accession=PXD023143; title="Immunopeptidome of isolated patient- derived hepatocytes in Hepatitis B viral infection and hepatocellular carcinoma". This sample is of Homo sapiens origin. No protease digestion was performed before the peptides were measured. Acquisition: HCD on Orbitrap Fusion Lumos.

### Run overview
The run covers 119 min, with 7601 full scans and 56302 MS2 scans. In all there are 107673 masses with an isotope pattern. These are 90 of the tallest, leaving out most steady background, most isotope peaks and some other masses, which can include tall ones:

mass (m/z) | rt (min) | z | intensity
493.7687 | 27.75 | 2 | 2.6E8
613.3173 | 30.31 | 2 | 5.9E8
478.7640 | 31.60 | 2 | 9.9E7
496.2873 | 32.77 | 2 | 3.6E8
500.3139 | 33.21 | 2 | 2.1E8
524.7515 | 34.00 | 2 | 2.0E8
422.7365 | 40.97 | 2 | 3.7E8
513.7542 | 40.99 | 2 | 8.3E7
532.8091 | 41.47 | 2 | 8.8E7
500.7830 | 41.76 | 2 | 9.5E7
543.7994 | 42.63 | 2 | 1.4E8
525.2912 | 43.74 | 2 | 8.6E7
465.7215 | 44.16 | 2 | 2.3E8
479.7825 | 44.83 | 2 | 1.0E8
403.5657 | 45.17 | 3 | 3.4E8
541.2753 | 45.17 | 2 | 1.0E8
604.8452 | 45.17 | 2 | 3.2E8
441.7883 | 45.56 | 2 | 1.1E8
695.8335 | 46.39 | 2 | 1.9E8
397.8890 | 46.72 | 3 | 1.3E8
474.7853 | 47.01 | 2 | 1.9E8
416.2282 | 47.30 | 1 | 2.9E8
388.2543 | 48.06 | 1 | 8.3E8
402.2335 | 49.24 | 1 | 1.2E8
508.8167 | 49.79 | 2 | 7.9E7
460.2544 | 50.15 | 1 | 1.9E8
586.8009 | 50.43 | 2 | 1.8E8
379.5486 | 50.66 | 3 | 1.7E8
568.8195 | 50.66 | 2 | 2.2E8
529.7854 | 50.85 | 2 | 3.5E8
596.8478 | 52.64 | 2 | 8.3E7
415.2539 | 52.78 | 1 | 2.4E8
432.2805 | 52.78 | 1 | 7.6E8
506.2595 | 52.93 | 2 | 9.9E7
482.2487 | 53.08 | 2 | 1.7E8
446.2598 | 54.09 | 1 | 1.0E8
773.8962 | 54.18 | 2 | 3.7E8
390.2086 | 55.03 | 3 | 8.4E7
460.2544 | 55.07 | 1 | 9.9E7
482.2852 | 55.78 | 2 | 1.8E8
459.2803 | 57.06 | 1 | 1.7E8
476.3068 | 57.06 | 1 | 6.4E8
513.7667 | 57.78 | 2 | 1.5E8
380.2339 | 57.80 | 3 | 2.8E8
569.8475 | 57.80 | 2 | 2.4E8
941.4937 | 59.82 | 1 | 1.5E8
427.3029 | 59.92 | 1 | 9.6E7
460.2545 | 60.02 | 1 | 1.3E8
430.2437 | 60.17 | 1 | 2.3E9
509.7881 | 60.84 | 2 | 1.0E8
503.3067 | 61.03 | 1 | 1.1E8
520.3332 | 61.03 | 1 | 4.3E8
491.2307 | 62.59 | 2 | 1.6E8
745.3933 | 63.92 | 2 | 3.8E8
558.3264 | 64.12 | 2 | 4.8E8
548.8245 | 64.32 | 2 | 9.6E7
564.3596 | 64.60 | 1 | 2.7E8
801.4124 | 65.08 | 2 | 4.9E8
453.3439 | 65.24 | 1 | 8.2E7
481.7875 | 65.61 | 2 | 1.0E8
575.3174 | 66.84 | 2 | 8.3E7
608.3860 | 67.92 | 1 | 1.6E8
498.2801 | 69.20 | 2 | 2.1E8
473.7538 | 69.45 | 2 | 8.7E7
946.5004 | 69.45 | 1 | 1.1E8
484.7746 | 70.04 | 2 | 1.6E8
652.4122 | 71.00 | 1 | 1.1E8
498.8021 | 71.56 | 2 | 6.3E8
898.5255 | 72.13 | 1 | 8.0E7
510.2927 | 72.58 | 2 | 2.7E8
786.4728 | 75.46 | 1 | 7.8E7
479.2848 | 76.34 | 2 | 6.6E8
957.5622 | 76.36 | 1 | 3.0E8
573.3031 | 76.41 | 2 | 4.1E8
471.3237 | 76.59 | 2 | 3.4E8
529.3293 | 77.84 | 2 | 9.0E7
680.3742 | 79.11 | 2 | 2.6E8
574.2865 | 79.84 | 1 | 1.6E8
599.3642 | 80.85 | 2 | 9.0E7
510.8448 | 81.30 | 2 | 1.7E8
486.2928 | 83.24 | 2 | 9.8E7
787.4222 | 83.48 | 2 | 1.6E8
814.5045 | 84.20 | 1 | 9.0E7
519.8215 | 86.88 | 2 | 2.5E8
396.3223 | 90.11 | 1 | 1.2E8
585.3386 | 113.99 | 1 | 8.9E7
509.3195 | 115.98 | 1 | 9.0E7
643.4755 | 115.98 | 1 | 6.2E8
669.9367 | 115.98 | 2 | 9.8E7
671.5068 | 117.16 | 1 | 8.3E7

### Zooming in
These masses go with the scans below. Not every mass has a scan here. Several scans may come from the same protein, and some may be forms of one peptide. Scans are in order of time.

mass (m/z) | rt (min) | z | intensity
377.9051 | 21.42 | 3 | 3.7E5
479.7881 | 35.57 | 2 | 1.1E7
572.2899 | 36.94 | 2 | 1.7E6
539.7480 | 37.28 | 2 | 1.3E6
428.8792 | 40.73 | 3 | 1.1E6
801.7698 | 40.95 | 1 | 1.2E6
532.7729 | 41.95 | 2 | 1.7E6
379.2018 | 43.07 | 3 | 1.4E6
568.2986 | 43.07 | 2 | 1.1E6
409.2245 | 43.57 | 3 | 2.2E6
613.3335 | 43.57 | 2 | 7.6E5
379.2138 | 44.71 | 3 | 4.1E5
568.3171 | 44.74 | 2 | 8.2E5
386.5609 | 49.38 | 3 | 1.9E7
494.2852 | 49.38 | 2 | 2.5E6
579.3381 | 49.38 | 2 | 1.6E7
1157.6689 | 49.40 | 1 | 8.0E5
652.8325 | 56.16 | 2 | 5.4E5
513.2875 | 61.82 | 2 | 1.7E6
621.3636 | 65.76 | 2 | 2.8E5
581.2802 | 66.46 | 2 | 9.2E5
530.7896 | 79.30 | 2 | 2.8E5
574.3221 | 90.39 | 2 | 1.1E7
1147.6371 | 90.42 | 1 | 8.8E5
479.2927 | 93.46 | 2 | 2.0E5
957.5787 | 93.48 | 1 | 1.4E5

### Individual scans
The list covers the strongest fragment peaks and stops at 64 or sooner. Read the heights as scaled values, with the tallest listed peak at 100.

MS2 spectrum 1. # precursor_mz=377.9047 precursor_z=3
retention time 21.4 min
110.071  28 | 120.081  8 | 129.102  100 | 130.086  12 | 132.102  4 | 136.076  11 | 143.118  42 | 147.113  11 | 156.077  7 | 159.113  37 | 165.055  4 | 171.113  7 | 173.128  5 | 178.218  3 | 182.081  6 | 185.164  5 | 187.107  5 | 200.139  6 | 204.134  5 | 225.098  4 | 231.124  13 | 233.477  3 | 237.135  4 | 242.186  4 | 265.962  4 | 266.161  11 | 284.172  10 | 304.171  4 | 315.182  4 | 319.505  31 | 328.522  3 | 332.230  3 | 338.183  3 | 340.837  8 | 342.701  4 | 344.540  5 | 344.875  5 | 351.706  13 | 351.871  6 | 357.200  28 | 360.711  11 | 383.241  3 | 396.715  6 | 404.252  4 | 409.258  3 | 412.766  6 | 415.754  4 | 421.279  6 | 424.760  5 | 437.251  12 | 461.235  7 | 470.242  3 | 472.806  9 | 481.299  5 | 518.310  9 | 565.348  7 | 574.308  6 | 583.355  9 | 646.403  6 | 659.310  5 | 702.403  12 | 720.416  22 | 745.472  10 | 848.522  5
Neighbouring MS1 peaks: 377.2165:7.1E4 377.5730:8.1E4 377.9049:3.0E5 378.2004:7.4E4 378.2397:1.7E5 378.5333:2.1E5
Shortlist:
1. AVIKHSLVHK (99%)
Marked peaks: 147.113 [y1]; 284.172 [y2]; 383.241 [y3]; 583.355 [y5]; 720.416 [y6]; 360.711 [y6(2+)]; 424.760 [y7(2+)]; 481.299 [y8(2+)]; 171.113 [b2]; 129.102 [y1-H2O]; 130.086 [y1-NH3]; 266.161 [y2-H2O]; 565.348 [y5-H2O]; 702.403 [y6-H2O]; 351.706 [y6-H2O(2+)]; 415.754 [y7-H2O(2+)]; 143.118 [a2]; 338.183 [int(HSL)]; 437.251 [int(HSLV)]; 110.071 [immonium H]

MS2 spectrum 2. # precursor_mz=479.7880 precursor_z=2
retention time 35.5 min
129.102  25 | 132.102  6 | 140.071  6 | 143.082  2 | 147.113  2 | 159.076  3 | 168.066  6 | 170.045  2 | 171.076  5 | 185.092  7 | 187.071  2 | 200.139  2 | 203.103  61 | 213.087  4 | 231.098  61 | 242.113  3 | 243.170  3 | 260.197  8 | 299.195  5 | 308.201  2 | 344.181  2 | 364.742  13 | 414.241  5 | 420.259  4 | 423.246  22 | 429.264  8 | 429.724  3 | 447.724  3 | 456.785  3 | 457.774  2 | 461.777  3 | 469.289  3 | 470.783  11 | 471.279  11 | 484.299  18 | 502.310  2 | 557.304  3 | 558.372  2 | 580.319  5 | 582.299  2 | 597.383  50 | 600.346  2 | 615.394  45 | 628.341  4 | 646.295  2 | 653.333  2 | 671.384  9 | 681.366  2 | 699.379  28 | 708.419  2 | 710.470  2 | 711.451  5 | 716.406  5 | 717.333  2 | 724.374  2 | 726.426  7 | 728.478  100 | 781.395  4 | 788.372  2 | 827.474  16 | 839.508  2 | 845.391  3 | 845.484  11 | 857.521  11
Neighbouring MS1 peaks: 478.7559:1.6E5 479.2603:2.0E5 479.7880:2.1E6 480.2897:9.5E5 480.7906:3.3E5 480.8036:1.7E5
Shortlist:
1. TELGRAAKL (99%)
Marked peaks: 132.102 [y1]; 260.197 [y2]; 558.372 [y5]; 615.394 [y6]; 308.201 [y6(2+)]; 728.478 [y7]; 364.742 [y7(2+)]; 857.521 [y8]; 429.264 [y8(2+)]; 231.098 [b2]; 344.181 [b3]; 557.304 [b5]; 628.341 [b6]; 699.379 [b7]; 827.474 [b8]; 414.241 [b8(2+)]; 243.170 [y2-NH3]; 711.451 [y7-NH3]; 839.508 [y8-H2O]; 420.259 [y8-H2O(2+)]; 213.087 [b2-H2O]; 681.366 [b7-H2O]; 203.103 [a2]; 600.346 [a6]; 671.384 [a7]; 470.783 [parent-H2O(2+)]; 471.279 [parent-NH3(2+)]; 143.082 [int(AA)]; 200.139 [int(AK)]

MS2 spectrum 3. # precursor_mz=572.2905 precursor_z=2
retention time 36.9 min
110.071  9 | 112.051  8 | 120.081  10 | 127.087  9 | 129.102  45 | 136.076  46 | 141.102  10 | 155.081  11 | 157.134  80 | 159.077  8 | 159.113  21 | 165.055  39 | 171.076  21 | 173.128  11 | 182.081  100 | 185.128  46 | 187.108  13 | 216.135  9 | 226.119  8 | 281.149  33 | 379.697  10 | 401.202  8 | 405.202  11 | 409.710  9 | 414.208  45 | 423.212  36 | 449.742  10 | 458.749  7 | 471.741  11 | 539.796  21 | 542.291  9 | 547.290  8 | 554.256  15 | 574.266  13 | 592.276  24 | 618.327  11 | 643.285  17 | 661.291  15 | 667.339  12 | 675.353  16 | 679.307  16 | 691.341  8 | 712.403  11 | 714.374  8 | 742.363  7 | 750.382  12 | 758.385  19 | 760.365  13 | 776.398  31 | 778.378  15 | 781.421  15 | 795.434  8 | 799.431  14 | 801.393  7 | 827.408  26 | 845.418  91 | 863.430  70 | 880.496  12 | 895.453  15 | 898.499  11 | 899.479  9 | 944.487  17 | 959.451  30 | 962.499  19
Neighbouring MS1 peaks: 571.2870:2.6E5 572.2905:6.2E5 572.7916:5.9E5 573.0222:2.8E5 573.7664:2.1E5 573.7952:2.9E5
Shortlist:
1. ALSKM[+15.9949]AGTSVY (99%)
Marked peaks: 182.081 [y1]; 281.149 [y2]; 959.451 [y9]; 185.128 [b2]; 547.290 [b5]; 618.327 [b6]; 675.353 [b7]; 776.398 [b8]; 863.430 [b9]; 962.499 [b10]; 895.453 [y9-CH4SO]; 712.403 [b8-CH4SO]; 758.385 [b8-H2O]; 379.697 [b8-H2O(2+)]; 799.431 [b9-CH4SO]; 845.418 [b9-H2O]; 423.212 [b9-H2O(2+)]; 898.499 [b10-CH4SO]; 944.487 [b10-H2O]; 157.134 [a2]; 159.077 [int(GT)]; 159.113 [int(SV-CO)]; 187.108 [int(SV)]; 216.135 [int(SK)]; 136.076 [immonium Y]

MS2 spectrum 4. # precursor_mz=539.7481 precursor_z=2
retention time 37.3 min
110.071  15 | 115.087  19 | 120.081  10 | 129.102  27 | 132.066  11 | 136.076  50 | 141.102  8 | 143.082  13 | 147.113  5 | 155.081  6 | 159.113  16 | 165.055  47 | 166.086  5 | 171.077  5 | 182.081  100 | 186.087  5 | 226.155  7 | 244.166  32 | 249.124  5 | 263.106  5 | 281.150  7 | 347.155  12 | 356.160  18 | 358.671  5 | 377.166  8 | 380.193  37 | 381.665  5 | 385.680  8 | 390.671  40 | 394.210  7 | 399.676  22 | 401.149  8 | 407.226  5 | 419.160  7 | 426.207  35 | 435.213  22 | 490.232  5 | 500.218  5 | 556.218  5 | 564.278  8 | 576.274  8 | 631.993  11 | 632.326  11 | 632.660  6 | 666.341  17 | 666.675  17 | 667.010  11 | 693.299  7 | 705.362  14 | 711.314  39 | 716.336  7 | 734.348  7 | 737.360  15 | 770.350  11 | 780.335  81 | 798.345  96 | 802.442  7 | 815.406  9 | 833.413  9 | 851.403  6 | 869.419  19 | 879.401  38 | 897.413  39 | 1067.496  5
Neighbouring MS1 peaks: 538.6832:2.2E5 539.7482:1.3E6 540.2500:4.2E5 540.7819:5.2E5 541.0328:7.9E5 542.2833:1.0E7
Shortlist:
1. IEHPSM[+15.9949]SVY (99%)
Marked peaks: 182.081 [y1]; 281.150 [y2]; 380.193 [b3]; 564.278 [b5]; 711.314 [b6]; 356.160 [b6(2+)]; 798.345 [b7]; 399.676 [b7(2+)]; 897.413 [b8]; 693.299 [b6-H2O]; 347.155 [b6-H2O(2+)]; 734.348 [b7-CH4SO]; 780.335 [b7-H2O]; 390.671 [b7-H2O(2+)]; 833.413 [b8-CH4SO]; 879.401 [b8-H2O]; 770.350 [a7]; 869.419 [a8]; 419.160 [int(PSM[+15.9949]S)]; 110.071 [immonium H]; 136.076 [immonium Y]

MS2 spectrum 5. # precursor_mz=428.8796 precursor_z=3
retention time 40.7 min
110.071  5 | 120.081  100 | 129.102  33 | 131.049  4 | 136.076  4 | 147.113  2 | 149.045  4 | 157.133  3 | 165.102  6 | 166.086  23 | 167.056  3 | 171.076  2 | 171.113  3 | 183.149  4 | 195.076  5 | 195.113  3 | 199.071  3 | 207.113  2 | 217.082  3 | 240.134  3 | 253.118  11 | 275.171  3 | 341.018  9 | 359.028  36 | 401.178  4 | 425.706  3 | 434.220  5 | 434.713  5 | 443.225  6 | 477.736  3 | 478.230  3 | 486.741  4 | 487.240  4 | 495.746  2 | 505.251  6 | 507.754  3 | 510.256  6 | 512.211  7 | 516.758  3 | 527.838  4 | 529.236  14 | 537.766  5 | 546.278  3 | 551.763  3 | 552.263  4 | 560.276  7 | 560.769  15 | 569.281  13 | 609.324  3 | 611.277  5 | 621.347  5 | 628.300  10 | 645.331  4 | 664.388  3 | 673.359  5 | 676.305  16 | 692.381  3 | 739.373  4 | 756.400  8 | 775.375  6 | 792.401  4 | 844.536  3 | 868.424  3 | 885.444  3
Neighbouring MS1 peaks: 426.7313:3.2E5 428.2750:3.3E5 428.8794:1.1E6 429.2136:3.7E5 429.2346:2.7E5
Shortlist:
1. FQREDVKESF (99%)
Marked peaks: 166.086 [y1]; 253.118 [y2]; 510.256 [y4]; 609.324 [y5]; 505.251 [y8(2+)]; 569.281 [y9(2+)]; 676.305 [b5]; 775.375 [b6]; 516.758 [b8(2+)]; 560.276 [b9(2+)]; 560.769 [y9-NH3(2+)]; 507.754 [b8-H2O(2+)]; 551.763 [b9-NH3(2+)]; 199.071 [int(ES-H2O)]; 217.082 [int(ES)]; 401.178 [int(RED)]; 529.236 [int(QRED)]; 120.081 [immonium F]; 552.263 [b9-NH3(2+) isotope]

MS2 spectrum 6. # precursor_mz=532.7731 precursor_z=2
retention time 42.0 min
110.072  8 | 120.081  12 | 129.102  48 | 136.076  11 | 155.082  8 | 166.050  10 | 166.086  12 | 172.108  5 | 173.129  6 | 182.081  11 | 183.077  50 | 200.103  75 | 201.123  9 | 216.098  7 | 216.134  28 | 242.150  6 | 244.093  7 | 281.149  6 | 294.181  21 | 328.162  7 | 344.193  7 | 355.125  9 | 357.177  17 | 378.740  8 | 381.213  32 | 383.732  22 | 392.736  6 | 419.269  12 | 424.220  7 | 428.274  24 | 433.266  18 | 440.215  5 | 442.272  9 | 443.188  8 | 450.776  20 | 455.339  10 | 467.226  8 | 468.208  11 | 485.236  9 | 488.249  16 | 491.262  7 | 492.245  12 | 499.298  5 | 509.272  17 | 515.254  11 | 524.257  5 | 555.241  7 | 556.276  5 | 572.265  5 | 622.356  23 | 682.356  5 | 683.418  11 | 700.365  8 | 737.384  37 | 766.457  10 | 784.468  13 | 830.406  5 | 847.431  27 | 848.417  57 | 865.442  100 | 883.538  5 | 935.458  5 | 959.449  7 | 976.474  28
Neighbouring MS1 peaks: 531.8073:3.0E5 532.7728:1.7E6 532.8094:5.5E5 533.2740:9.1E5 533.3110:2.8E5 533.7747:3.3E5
Shortlist:
1. AQQDLQSKF (99%)
Marked peaks: 166.086 [y1]; 294.181 [y2]; 381.213 [y3]; 509.272 [y4]; 622.356 [y5]; 737.384 [y6]; 865.442 [y7]; 200.103 [b2]; 328.162 [b3]; 443.188 [b4]; 556.276 [b5]; 491.262 [y4-H2O]; 492.245 [y4-NH3]; 847.431 [y7-H2O]; 848.417 [y7-NH3]; 424.220 [y7-H2O(2+)]; 976.474 [y8-NH3]; 488.249 [y8-H2O(2+)]; 183.077 [b2-NH3]; 172.108 [a2]; 524.257 [parent-NH3(2+)]; 216.098 [int(QS)]; 216.134 [int(SK)]; 242.150 [int(LQ)]; 244.093 [int(QD)]; 344.193 [int(QSK)]; 357.177 [int(QDL)]; 485.236 [int(QQDL)]; 120.081 [immonium F]
Further peaks fit a co-eluting peptide: RVKDLATVY/2 at m/z 532.81, with 182.081 [y1]; 281.149 [y2]; 499.298 [b4]; 683.418 [b6]; 784.468 [b7]; 883.538 [b8]

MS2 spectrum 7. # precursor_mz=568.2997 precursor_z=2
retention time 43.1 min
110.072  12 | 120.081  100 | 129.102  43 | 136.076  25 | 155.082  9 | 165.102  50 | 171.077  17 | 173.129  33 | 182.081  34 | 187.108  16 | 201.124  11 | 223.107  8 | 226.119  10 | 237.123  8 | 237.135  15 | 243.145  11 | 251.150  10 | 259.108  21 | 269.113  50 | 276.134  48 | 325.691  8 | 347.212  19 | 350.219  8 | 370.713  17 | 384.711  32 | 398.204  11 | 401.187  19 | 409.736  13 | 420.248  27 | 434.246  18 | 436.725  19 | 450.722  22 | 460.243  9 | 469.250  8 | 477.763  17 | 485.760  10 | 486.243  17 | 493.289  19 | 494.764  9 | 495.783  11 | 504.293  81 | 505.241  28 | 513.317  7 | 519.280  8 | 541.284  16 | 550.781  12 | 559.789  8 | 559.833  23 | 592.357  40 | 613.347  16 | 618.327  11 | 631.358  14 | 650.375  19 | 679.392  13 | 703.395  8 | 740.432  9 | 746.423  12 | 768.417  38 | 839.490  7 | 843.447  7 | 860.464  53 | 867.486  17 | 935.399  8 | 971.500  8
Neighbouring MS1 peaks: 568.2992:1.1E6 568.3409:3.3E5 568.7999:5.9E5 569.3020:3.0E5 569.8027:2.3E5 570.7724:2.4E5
Shortlist:
1. FQNKIHVSY (99%)
Marked peaks: 182.081 [y1]; 269.113 [y2]; 505.241 [y4]; 618.327 [y5]; 746.423 [y6]; 860.464 [y7]; 494.764 [y8(2+)]; 276.134 [b2]; 631.358 [b5]; 768.417 [b6]; 384.711 [b6(2+)]; 867.486 [b7]; 434.246 [b7(2+)]; 477.763 [b8(2+)]; 971.500 [y8-NH3]; 485.760 [y8-H2O(2+)]; 259.108 [b2-NH3]; 613.347 [b5-H2O]; 469.250 [b8-NH3(2+)]; 839.490 [a7]; 559.789 [parent-NH3(2+)]; 187.108 [int(VS)]; 237.135 [int(HV)]; 243.145 [int(NK)]; 251.150 [int(IH)]; 350.219 [int(IHV)]; 493.289 [int(NKIH)]; 110.072 [immonium H]; 120.081 [immonium F]; 136.076 [immonium Y]

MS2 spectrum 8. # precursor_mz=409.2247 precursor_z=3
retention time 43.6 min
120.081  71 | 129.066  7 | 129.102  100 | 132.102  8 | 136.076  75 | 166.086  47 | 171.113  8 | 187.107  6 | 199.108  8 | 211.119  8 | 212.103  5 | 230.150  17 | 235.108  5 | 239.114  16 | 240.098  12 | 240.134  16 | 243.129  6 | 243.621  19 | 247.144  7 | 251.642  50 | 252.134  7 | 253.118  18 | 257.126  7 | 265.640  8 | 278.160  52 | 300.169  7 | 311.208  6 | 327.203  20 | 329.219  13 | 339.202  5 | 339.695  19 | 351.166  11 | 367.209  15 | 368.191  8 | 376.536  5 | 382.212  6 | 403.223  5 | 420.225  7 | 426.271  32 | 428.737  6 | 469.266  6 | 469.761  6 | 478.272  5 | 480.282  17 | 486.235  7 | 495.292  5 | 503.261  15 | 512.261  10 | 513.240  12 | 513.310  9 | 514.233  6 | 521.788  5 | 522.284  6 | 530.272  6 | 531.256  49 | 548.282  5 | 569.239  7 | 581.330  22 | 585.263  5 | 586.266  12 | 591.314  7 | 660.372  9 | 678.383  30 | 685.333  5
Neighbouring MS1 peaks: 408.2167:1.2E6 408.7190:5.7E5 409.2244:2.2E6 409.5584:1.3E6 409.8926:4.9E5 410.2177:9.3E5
Shortlist:
1. QQKYPTKVSF (99%)
Marked peaks: 166.086 [y1]; 253.118 [y2]; 480.282 [y4]; 581.330 [y5]; 678.383 [y6]; 339.695 [y6(2+)]; 257.126 [b2]; 548.282 [b4]; 235.108 [y2-H2O]; 660.372 [y6-H2O]; 239.114 [b2-H2O]; 240.098 [b2-NH3]; 367.209 [b3-H2O]; 368.191 [b3-NH3]; 530.272 [b4-H2O]; 531.256 [b4-NH3]; 265.640 [b4-H2O(2+)]; 428.737 [b7-H2O(2+)]; 478.272 [b8-H2O(2+)]; 521.788 [b9-H2O(2+)]; 522.284 [b9-NH3(2+)]; 403.223 [parent-H2O(3+)]; 171.113 [int(PT-CO)]; 187.107 [int(VS)]; 199.108 [int(PT)]; 230.150 [int(TK)]; 311.208 [int(TKV-H2O)]; 327.203 [int(PTK)]; 329.219 [int(TKV)]; 420.225 [int(QKY)]; 426.271 [int(PTKV)]; 120.081 [immonium F]; 136.076 [immonium Y]

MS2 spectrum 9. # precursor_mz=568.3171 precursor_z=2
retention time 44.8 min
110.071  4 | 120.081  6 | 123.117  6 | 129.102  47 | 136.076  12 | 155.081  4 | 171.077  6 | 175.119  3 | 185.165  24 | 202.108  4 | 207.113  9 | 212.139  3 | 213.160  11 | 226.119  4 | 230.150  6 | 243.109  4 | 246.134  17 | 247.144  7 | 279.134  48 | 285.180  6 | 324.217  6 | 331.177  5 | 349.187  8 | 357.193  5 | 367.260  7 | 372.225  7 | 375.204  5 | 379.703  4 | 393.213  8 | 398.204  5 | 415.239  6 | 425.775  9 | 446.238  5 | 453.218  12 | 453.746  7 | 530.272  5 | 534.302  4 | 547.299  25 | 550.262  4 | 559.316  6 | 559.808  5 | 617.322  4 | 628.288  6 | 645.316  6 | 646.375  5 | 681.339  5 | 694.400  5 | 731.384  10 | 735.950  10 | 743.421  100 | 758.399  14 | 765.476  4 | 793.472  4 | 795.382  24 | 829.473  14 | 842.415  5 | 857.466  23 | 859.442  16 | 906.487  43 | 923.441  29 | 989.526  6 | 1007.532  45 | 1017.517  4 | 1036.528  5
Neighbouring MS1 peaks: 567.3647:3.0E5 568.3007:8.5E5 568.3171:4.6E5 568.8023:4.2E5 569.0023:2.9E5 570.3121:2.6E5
Shortlist:
1. KTYPVPFQR (99%)
Marked peaks: 175.119 [y1]; 547.299 [y4]; 743.421 [y6]; 906.487 [y7]; 453.746 [y7(2+)]; 1007.532 [y8]; 230.150 [b2]; 393.213 [b3]; 530.272 [y4-NH3]; 989.526 [y8-H2O]; 212.139 [b2-H2O]; 375.204 [b3-H2O]; 559.316 [parent-H2O(2+)]; 559.808 [parent-NH3(2+)]; 120.081 [immonium F]; 136.076 [immonium Y]
Further peaks fit a co-eluting peptide: VLQNM[+15.9949]RVPY/2 at m/z 568.30, with 213.160 [b2]; 279.134 [y2]; 534.302 [y4]; 681.339 [y5]; 758.399 [b6]; 795.382 [y6]; 857.466 [b7]; 923.441 [y7]; 1036.528 [y8]

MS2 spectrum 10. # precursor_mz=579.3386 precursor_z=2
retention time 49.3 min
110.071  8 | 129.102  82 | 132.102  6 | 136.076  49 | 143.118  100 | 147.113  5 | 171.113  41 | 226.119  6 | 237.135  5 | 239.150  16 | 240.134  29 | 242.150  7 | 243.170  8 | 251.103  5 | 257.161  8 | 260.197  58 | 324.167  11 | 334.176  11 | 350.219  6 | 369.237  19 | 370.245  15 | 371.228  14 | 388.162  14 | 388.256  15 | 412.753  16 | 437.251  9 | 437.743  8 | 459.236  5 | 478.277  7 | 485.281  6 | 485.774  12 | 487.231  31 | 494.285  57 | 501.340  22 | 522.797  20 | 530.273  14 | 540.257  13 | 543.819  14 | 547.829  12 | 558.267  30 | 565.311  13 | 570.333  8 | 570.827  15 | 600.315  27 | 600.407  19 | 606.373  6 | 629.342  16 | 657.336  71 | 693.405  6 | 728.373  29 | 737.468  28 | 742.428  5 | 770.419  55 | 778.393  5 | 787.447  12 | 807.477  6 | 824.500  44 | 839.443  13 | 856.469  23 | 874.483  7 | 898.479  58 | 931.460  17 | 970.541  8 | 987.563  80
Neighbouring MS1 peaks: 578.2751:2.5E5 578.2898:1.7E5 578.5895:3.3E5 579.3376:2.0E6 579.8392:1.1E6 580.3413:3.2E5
Shortlist:
1. AVYSHVIQKL (99%)
Marked peaks: 132.102 [y1]; 260.197 [y2]; 388.256 [y3]; 501.340 [y4]; 600.407 [y5]; 737.468 [y6]; 369.237 [y6(2+)]; 824.500 [y7]; 412.753 [y7(2+)]; 987.563 [y8]; 494.285 [y8(2+)]; 543.819 [y9(2+)]; 171.113 [b2]; 334.176 [b3]; 558.267 [b5]; 657.336 [b6]; 770.419 [b7]; 898.479 [b8]; 243.170 [y2-NH3]; 370.245 [y3-H2O]; 371.228 [y3-NH3]; 807.477 [y7-NH3]; 970.541 [y8-NH3]; 485.281 [y8-H2O(2+)]; 485.774 [y8-NH3(2+)]; 540.257 [b5-H2O]; 143.118 [a2]; 530.273 [a5]; 629.342 [a6]; 742.428 [a7]; 570.333 [parent-H2O(2+)]; 570.827 [parent-NH3(2+)]; 237.135 [int(HV)]; 242.150 [int(IQ)]; 251.103 [int(YS)]; 257.161 [int(QK)]; 324.167 [int(SHV)]; 350.219 [int(HVI)]; 388.162 [int(YSH)]; 437.251 [int(SHVI)]; 478.277 [int(HVIQ)]; 487.231 [int(VYSH)]; 110.071 [immonium H]; 136.076 [immonium Y]

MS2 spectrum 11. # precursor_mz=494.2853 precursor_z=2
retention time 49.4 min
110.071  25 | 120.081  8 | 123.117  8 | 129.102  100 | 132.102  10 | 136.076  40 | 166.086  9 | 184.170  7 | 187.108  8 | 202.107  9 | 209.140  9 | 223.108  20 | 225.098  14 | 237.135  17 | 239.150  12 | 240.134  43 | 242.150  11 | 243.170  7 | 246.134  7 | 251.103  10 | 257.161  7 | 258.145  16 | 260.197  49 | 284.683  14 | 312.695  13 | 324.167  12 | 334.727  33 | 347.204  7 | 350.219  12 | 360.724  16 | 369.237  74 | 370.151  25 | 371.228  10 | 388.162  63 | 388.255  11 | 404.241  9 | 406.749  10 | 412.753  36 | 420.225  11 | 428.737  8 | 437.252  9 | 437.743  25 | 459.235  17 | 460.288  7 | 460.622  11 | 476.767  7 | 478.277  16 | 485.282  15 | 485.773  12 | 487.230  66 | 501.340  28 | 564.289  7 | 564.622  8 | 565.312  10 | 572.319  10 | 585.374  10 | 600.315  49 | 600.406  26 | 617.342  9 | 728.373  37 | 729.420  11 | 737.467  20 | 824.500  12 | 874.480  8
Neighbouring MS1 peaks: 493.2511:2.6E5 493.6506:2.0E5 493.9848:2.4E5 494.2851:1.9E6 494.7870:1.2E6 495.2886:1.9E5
Compared with scan 10, this peptide measures about 170.11 Da lighter. Recurring here: that scan's y2, y3, y4, y5, y6, y6(2+), y7 and y7(2+). Shifted by that mass: that scan's b5 to 388.162 (b3 here), b6 to 487.230 (b4 here), b7 to 600.315 (b5 here), b8 to 728.373 (b6 here).
Shortlist:
1. YSHVIQKL (99%)
Marked peaks: 132.102 [y1]; 260.197 [y2]; 388.255 [y3]; 501.340 [y4]; 600.406 [y5]; 737.467 [y6]; 369.237 [y6(2+)]; 824.500 [y7]; 412.753 [y7(2+)]; 251.103 [b2]; 388.162 [b3]; 487.230 [b4]; 600.315 [b5]; 728.373 [b6]; 428.737 [b7(2+)]; 243.170 [y2-NH3]; 371.228 [y3-NH3]; 360.724 [y6-NH3(2+)]; 404.241 [y7-NH3(2+)]; 370.151 [b3-H2O]; 420.225 [b7-NH3(2+)]; 223.108 [a2]; 459.235 [a4]; 572.319 [a5]; 485.282 [parent-H2O(2+)]; 485.773 [parent-NH3(2+)]; 209.140 [int(HV-CO)]; 225.098 [int(SH)]; 237.135 [int(HV)]; 242.150 [int(IQ)]; 257.161 [int(QK)]; 324.167 [int(SHV)]; 350.219 [int(HVI)]; 437.252 [int(SHVI)]; 478.277 [int(HVIQ)]; 110.071 [immonium H]; 136.076 [immonium Y]

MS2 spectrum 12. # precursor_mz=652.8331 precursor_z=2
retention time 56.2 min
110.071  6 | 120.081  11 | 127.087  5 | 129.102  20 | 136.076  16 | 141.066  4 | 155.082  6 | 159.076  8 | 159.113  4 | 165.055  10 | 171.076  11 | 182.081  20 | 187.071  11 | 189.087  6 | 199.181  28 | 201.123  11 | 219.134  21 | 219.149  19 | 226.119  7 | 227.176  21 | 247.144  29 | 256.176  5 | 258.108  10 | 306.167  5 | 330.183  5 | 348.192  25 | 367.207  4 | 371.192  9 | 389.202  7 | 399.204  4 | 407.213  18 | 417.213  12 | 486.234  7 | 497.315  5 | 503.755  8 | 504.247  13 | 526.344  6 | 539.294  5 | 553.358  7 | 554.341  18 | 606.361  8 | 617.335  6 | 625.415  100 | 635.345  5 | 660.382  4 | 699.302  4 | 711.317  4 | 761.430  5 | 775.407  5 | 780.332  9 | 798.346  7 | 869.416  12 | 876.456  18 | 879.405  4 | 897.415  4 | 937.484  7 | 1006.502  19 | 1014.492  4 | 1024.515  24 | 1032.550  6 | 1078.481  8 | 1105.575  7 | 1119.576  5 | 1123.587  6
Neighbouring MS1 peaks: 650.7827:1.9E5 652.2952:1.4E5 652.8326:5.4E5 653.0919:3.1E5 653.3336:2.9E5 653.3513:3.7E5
Compared with scan 4, this peptide measures about 226.17 Da heavier. The peaks in common include that scan's y1. Shifted by that mass: scan 4's b3 to 606.361 (b5 here), b6 to 937.484 (b8 here), b7 to 1024.515 (b9 here), b8 to 1123.587 (b10 here).
Shortlist:
1. LLIEHPSM[+15.9949]SVY (99%)
Marked peaks: 182.081 [y1]; 699.302 [y6]; 1078.481 [y9]; 227.176 [b2]; 606.361 [b5]; 937.484 [b8]; 1024.515 [b9]; 1123.587 [b10]; 1014.492 [y9-CH4SO]; 1006.502 [b9-H2O]; 503.755 [b9-H2O(2+)]; 1105.575 [b10-H2O]; 199.181 [a2]; 110.071 [immonium H]; 136.076 [immonium Y]

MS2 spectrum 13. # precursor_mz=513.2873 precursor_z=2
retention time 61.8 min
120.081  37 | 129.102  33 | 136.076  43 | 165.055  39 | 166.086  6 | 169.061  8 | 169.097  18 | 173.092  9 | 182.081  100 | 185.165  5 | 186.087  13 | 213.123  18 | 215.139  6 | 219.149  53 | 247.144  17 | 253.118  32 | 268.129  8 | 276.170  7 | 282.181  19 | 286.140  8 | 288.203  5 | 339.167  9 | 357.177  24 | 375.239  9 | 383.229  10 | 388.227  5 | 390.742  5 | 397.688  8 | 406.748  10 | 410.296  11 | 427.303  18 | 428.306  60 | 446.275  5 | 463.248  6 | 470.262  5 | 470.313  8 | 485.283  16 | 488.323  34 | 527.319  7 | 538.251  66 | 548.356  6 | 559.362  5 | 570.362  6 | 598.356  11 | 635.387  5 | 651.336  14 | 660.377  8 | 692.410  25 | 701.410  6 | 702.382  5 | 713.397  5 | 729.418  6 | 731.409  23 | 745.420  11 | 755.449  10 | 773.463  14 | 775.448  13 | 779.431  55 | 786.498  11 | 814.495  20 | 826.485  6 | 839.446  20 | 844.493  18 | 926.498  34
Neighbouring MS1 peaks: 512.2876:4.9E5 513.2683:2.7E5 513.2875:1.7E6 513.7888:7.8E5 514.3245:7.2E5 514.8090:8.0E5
Shortlist:
1. VFKIPSTAY (99%)
Marked peaks: 182.081 [y1]; 253.118 [y2]; 538.251 [y5]; 651.336 [y6]; 779.431 [y7]; 926.498 [y8]; 247.144 [b2]; 375.239 [b3]; 488.323 [b4]; 773.463 [b7]; 844.493 [b8]; 470.313 [b4-H2O]; 755.449 [b7-H2O]; 826.485 [b8-H2O]; 219.149 [a2]; 173.092 [int(TA)]; 268.129 [int(PST-H2O)]; 276.170 [int(FK)]; 286.140 [int(PST)]; 357.177 [int(PSTA)]; 120.081 [immonium F]; 136.076 [immonium Y]

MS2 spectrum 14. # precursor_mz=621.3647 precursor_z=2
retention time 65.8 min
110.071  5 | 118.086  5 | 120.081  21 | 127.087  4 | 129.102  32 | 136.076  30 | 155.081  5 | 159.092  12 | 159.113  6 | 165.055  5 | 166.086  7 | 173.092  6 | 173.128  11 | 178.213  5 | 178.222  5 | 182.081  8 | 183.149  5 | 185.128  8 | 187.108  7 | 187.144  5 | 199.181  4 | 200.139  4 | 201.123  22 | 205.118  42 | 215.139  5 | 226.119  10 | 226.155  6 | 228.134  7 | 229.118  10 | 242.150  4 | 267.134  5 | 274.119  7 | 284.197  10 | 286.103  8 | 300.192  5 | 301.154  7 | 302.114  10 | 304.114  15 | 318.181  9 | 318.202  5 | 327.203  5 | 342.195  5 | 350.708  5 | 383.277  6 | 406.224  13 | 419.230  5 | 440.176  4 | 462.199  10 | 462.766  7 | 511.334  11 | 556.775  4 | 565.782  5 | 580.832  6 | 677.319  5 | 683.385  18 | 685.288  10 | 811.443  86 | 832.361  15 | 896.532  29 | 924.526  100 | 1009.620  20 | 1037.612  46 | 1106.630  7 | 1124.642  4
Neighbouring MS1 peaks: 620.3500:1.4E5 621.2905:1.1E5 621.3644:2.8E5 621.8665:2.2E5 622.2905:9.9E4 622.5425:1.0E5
Shortlist:
1. RLIQGDQILSV (99%)
Marked peaks: 118.086 [y1]; 205.118 [y2]; 318.202 [y3]; 383.277 [b3]; 511.334 [b4]; 683.385 [b6]; 342.195 [b6(2+)]; 811.443 [b7]; 406.224 [b7(2+)]; 924.526 [b8]; 462.766 [b8(2+)]; 1037.612 [b9]; 1124.642 [b10]; 187.108 [y2-H2O]; 300.192 [y3-H2O]; 1106.630 [b10-H2O]; 896.532 [a8]; 1009.620 [a9]; 173.128 [int(LS-CO)]; 201.123 [int(LS)]; 242.150 [int(IQ)]

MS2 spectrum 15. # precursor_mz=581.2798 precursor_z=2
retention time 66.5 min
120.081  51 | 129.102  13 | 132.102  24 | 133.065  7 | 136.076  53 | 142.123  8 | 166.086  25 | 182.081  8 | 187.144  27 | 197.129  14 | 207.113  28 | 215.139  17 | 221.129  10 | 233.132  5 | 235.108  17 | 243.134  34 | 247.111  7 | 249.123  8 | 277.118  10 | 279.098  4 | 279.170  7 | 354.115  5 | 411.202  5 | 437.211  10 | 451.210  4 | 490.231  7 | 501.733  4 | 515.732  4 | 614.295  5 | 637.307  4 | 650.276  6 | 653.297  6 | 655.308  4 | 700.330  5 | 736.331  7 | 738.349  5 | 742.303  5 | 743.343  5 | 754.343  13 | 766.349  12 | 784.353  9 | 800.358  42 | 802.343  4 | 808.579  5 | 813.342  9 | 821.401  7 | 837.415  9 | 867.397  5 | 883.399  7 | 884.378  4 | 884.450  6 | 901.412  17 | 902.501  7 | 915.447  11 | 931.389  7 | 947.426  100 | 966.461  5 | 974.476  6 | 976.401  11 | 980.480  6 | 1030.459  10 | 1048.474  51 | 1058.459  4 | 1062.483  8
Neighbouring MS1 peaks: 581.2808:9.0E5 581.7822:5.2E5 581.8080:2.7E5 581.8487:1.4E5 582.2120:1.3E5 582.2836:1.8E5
Shortlist:
1. VM[+15.9949]DKYTFEL (99%)
Marked peaks: 132.102 [y1]; 915.447 [y7]; 1062.483 [y8]; 247.111 [b2]; 490.231 [b4]; 653.297 [b5]; 754.343 [b6]; 901.412 [b7]; 451.210 [b7(2+)]; 1030.459 [b8]; 515.732 [b8(2+)]; 243.134 [y2-H2O]; 736.331 [b6-H2O]; 837.415 [b7-CH4SO]; 883.399 [b7-H2O]; 966.461 [b8-CH4SO]; 120.081 [immonium F]; 136.076 [immonium Y]

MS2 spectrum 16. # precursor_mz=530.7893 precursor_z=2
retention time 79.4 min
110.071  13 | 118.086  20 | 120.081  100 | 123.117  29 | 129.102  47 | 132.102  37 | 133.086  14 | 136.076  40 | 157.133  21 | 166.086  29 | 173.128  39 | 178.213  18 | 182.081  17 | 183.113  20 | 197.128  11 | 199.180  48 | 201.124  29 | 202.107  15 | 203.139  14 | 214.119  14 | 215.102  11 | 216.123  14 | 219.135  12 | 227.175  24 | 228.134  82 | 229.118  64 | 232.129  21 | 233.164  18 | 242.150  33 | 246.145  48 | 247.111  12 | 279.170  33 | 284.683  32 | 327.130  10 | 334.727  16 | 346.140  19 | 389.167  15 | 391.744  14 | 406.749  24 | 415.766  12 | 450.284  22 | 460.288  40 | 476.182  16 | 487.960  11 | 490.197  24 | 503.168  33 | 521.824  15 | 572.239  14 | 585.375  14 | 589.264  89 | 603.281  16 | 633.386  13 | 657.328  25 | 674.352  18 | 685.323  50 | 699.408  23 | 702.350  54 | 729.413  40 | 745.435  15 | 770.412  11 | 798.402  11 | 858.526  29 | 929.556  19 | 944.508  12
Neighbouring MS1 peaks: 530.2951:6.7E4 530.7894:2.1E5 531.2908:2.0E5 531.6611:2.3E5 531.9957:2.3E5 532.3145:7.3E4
Shortlist:
1. VM[+15.9949]DNLLIQV (99%)
Marked peaks: 118.086 [y1]; 246.145 [y2]; 247.111 [b2]; 476.182 [b4]; 589.264 [b5]; 702.350 [b6]; 228.134 [y2-H2O]; 229.118 [y2-NH3]; 183.113 [b2-CH4SO]; 572.239 [b5-NH3]; 685.323 [b6-NH3]; 798.402 [b7-NH3]; 674.352 [a6]; 490.197 [int(M[+15.9949]DNL)]

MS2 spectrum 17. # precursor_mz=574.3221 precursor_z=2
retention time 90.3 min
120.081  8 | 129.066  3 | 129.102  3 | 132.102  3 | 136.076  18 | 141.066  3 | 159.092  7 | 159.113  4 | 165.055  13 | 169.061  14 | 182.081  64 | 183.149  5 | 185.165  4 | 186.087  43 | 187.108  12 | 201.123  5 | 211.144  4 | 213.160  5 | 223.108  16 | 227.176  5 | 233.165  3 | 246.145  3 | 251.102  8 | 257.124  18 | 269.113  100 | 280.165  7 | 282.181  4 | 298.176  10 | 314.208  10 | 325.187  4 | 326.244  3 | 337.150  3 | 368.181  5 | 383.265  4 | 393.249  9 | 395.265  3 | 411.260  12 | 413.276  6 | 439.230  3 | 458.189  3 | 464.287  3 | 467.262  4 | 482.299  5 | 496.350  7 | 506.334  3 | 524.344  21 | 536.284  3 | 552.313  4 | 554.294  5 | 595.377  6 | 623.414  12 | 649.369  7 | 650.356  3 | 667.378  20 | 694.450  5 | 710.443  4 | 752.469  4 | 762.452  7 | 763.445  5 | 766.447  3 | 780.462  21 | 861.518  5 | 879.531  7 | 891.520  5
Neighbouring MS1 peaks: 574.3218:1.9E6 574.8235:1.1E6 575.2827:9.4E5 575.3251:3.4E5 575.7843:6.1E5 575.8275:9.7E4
Shortlist:
1. GQAPLSLLVSY (99%)
Marked peaks: 182.081 [y1]; 269.113 [y2]; 368.181 [y3]; 891.520 [y8]; 186.087 [b2]; 257.124 [b3]; 467.262 [b5]; 554.294 [b6]; 667.378 [b7]; 780.462 [b8]; 879.531 [b9]; 251.102 [y2-H2O]; 169.061 [b2-NH3]; 337.150 [b4-NH3]; 536.284 [b6-H2O]; 649.369 [b7-H2O]; 650.356 [b7-NH3]; 762.452 [b8-H2O]; 861.518 [b9-H2O]; 752.469 [a8]; 159.113 [int(VS-CO)]; 183.149 [int(PL-CO)]; 185.165 [int(LV-CO)]; 187.108 [int(VS)]; 201.123 [int(LS)]; 211.144 [int(PL)]; 213.160 [int(LV)]; 227.176 [int(LL)]; 280.165 [int(PLS-H2O)]; 282.181 [int(APL)]; 298.176 [int(PLS)]; 314.208 [int(LSL)]; 326.244 [int(LLV)]; 411.260 [int(PLSL)]; 413.276 [int(SLLV)]; 524.344 [int(PLSLL)]; 623.414 [int(PLSLLV)]; 136.076 [immonium Y]

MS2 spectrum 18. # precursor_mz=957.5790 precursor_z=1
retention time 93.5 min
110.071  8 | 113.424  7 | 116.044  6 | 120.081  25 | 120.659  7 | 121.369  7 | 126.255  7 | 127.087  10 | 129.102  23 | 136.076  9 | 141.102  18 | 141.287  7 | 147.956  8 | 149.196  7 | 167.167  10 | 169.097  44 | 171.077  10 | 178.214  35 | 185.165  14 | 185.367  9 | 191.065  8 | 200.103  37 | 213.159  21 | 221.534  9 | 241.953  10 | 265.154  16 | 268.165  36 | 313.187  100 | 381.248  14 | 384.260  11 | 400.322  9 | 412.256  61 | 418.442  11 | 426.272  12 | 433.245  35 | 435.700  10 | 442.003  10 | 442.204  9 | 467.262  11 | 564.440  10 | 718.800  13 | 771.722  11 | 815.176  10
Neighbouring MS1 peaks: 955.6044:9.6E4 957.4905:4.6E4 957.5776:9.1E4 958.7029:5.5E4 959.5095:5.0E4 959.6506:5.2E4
Shortlist:
1. AQIVLPAVF (98%)
Marked peaks: 265.154 [y2]; 433.245 [y4]; 200.103 [b2]; 313.187 [b3]; 412.256 [b4]; 384.260 [a4]; 268.165 [int(PAV)]; 381.248 [int(VLPA)]; 120.081 [immonium F]

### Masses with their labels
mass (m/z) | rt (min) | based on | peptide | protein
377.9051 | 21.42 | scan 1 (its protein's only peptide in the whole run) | AVIKHSLVHK | PUM3 (rests on one peptide)
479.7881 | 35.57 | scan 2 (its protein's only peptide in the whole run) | TELGRAAKL | PRDX6 (rests on one peptide)
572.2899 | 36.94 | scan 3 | ALSKM[+15.9949]AGTSVY | SDS
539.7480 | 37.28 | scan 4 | IEHPSM[+15.9949]SVY | TP53INP1 (or a close relative)
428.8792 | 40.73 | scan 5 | FQREDVKESF | UGT1A1
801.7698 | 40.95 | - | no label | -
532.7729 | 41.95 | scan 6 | AQQDLQSKF | KTN1
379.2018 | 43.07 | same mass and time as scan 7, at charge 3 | FQNKIHVSY | KTN1
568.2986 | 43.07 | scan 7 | FQNKIHVSY | KTN1
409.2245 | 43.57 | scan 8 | QQKYPTKVSF | PATJ
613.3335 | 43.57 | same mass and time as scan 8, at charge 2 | QQKYPTKVSF | PATJ
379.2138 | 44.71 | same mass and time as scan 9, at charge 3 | KTYPVPFQR | UGT1A1
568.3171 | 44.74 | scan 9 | KTYPVPFQR | UGT1A1
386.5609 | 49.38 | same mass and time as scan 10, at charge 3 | AVYSHVIQKL | SDS
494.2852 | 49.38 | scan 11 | YSHVIQKL | SDS
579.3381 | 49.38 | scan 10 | AVYSHVIQKL | SDS
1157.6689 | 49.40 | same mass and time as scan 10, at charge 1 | AVYSHVIQKL | SDS
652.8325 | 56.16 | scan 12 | LLIEHPSM[+15.9949]SVY | TP53INP1 (or a close relative)
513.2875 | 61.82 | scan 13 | VFKIPSTAY | ABCA1
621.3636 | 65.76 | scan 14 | RLIQGDQILSV | PATJ
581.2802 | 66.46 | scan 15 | VM[+15.9949]DKYTFEL | GC
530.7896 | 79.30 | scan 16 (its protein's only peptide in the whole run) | VM[+15.9949]DNLLIQV | TYW5 (rests on one peptide)
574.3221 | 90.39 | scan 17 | GQAPLSLLVSY | GC
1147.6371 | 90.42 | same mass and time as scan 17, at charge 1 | GQAPLSLLVSY | GC
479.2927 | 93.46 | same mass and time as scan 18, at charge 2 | AQIVLPAVF | ABCA1
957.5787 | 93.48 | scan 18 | AQIVLPAVF | ABCA1

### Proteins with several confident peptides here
- Scans 3, 10 and 11: 3 peptides of L-serine dehydratase/L-threonine deaminase (SDS, P20132). These scans cover residues 18-28 and 276-285 of its 328 residues.
- Scans 4 and 12: 2 peptides of Tumor protein p53-inducible nuclear protein 1 (TP53INP1, Q96A56). These scans cover residues 122-132 of its 240 residues. Each could also come from a close relative.
- Scans 5 and 9: 2 peptides of UDP-glucuronosyltransferase 1A1 (UGT1A1, P22309). These scans cover residues 77-92 of its 533 residues.
- Scans 6 and 7: 2 peptides of Kinectin (KTN1, Q86UP2). These scans cover residues 390-398 and 514-522 of its 1357 residues.
- Scans 8 and 14: 2 peptides of InaD-like protein (PATJ, Q8NI35). These scans cover residues 1382-1391 and 1573-1583 of its 1801 residues.
- Scans 13 and 18: 2 peptides of Phospholipid-transporting ATPase ABCA1 (ABCA1, O95477). These scans cover residues 1349-1357 and 1759-1767 of its 2261 residues.
- Scans 15 and 17: 2 peptides of Vitamin D-binding protein (GC, P02774). These scans cover residues 168-178 and 342-350 of its 474 residues.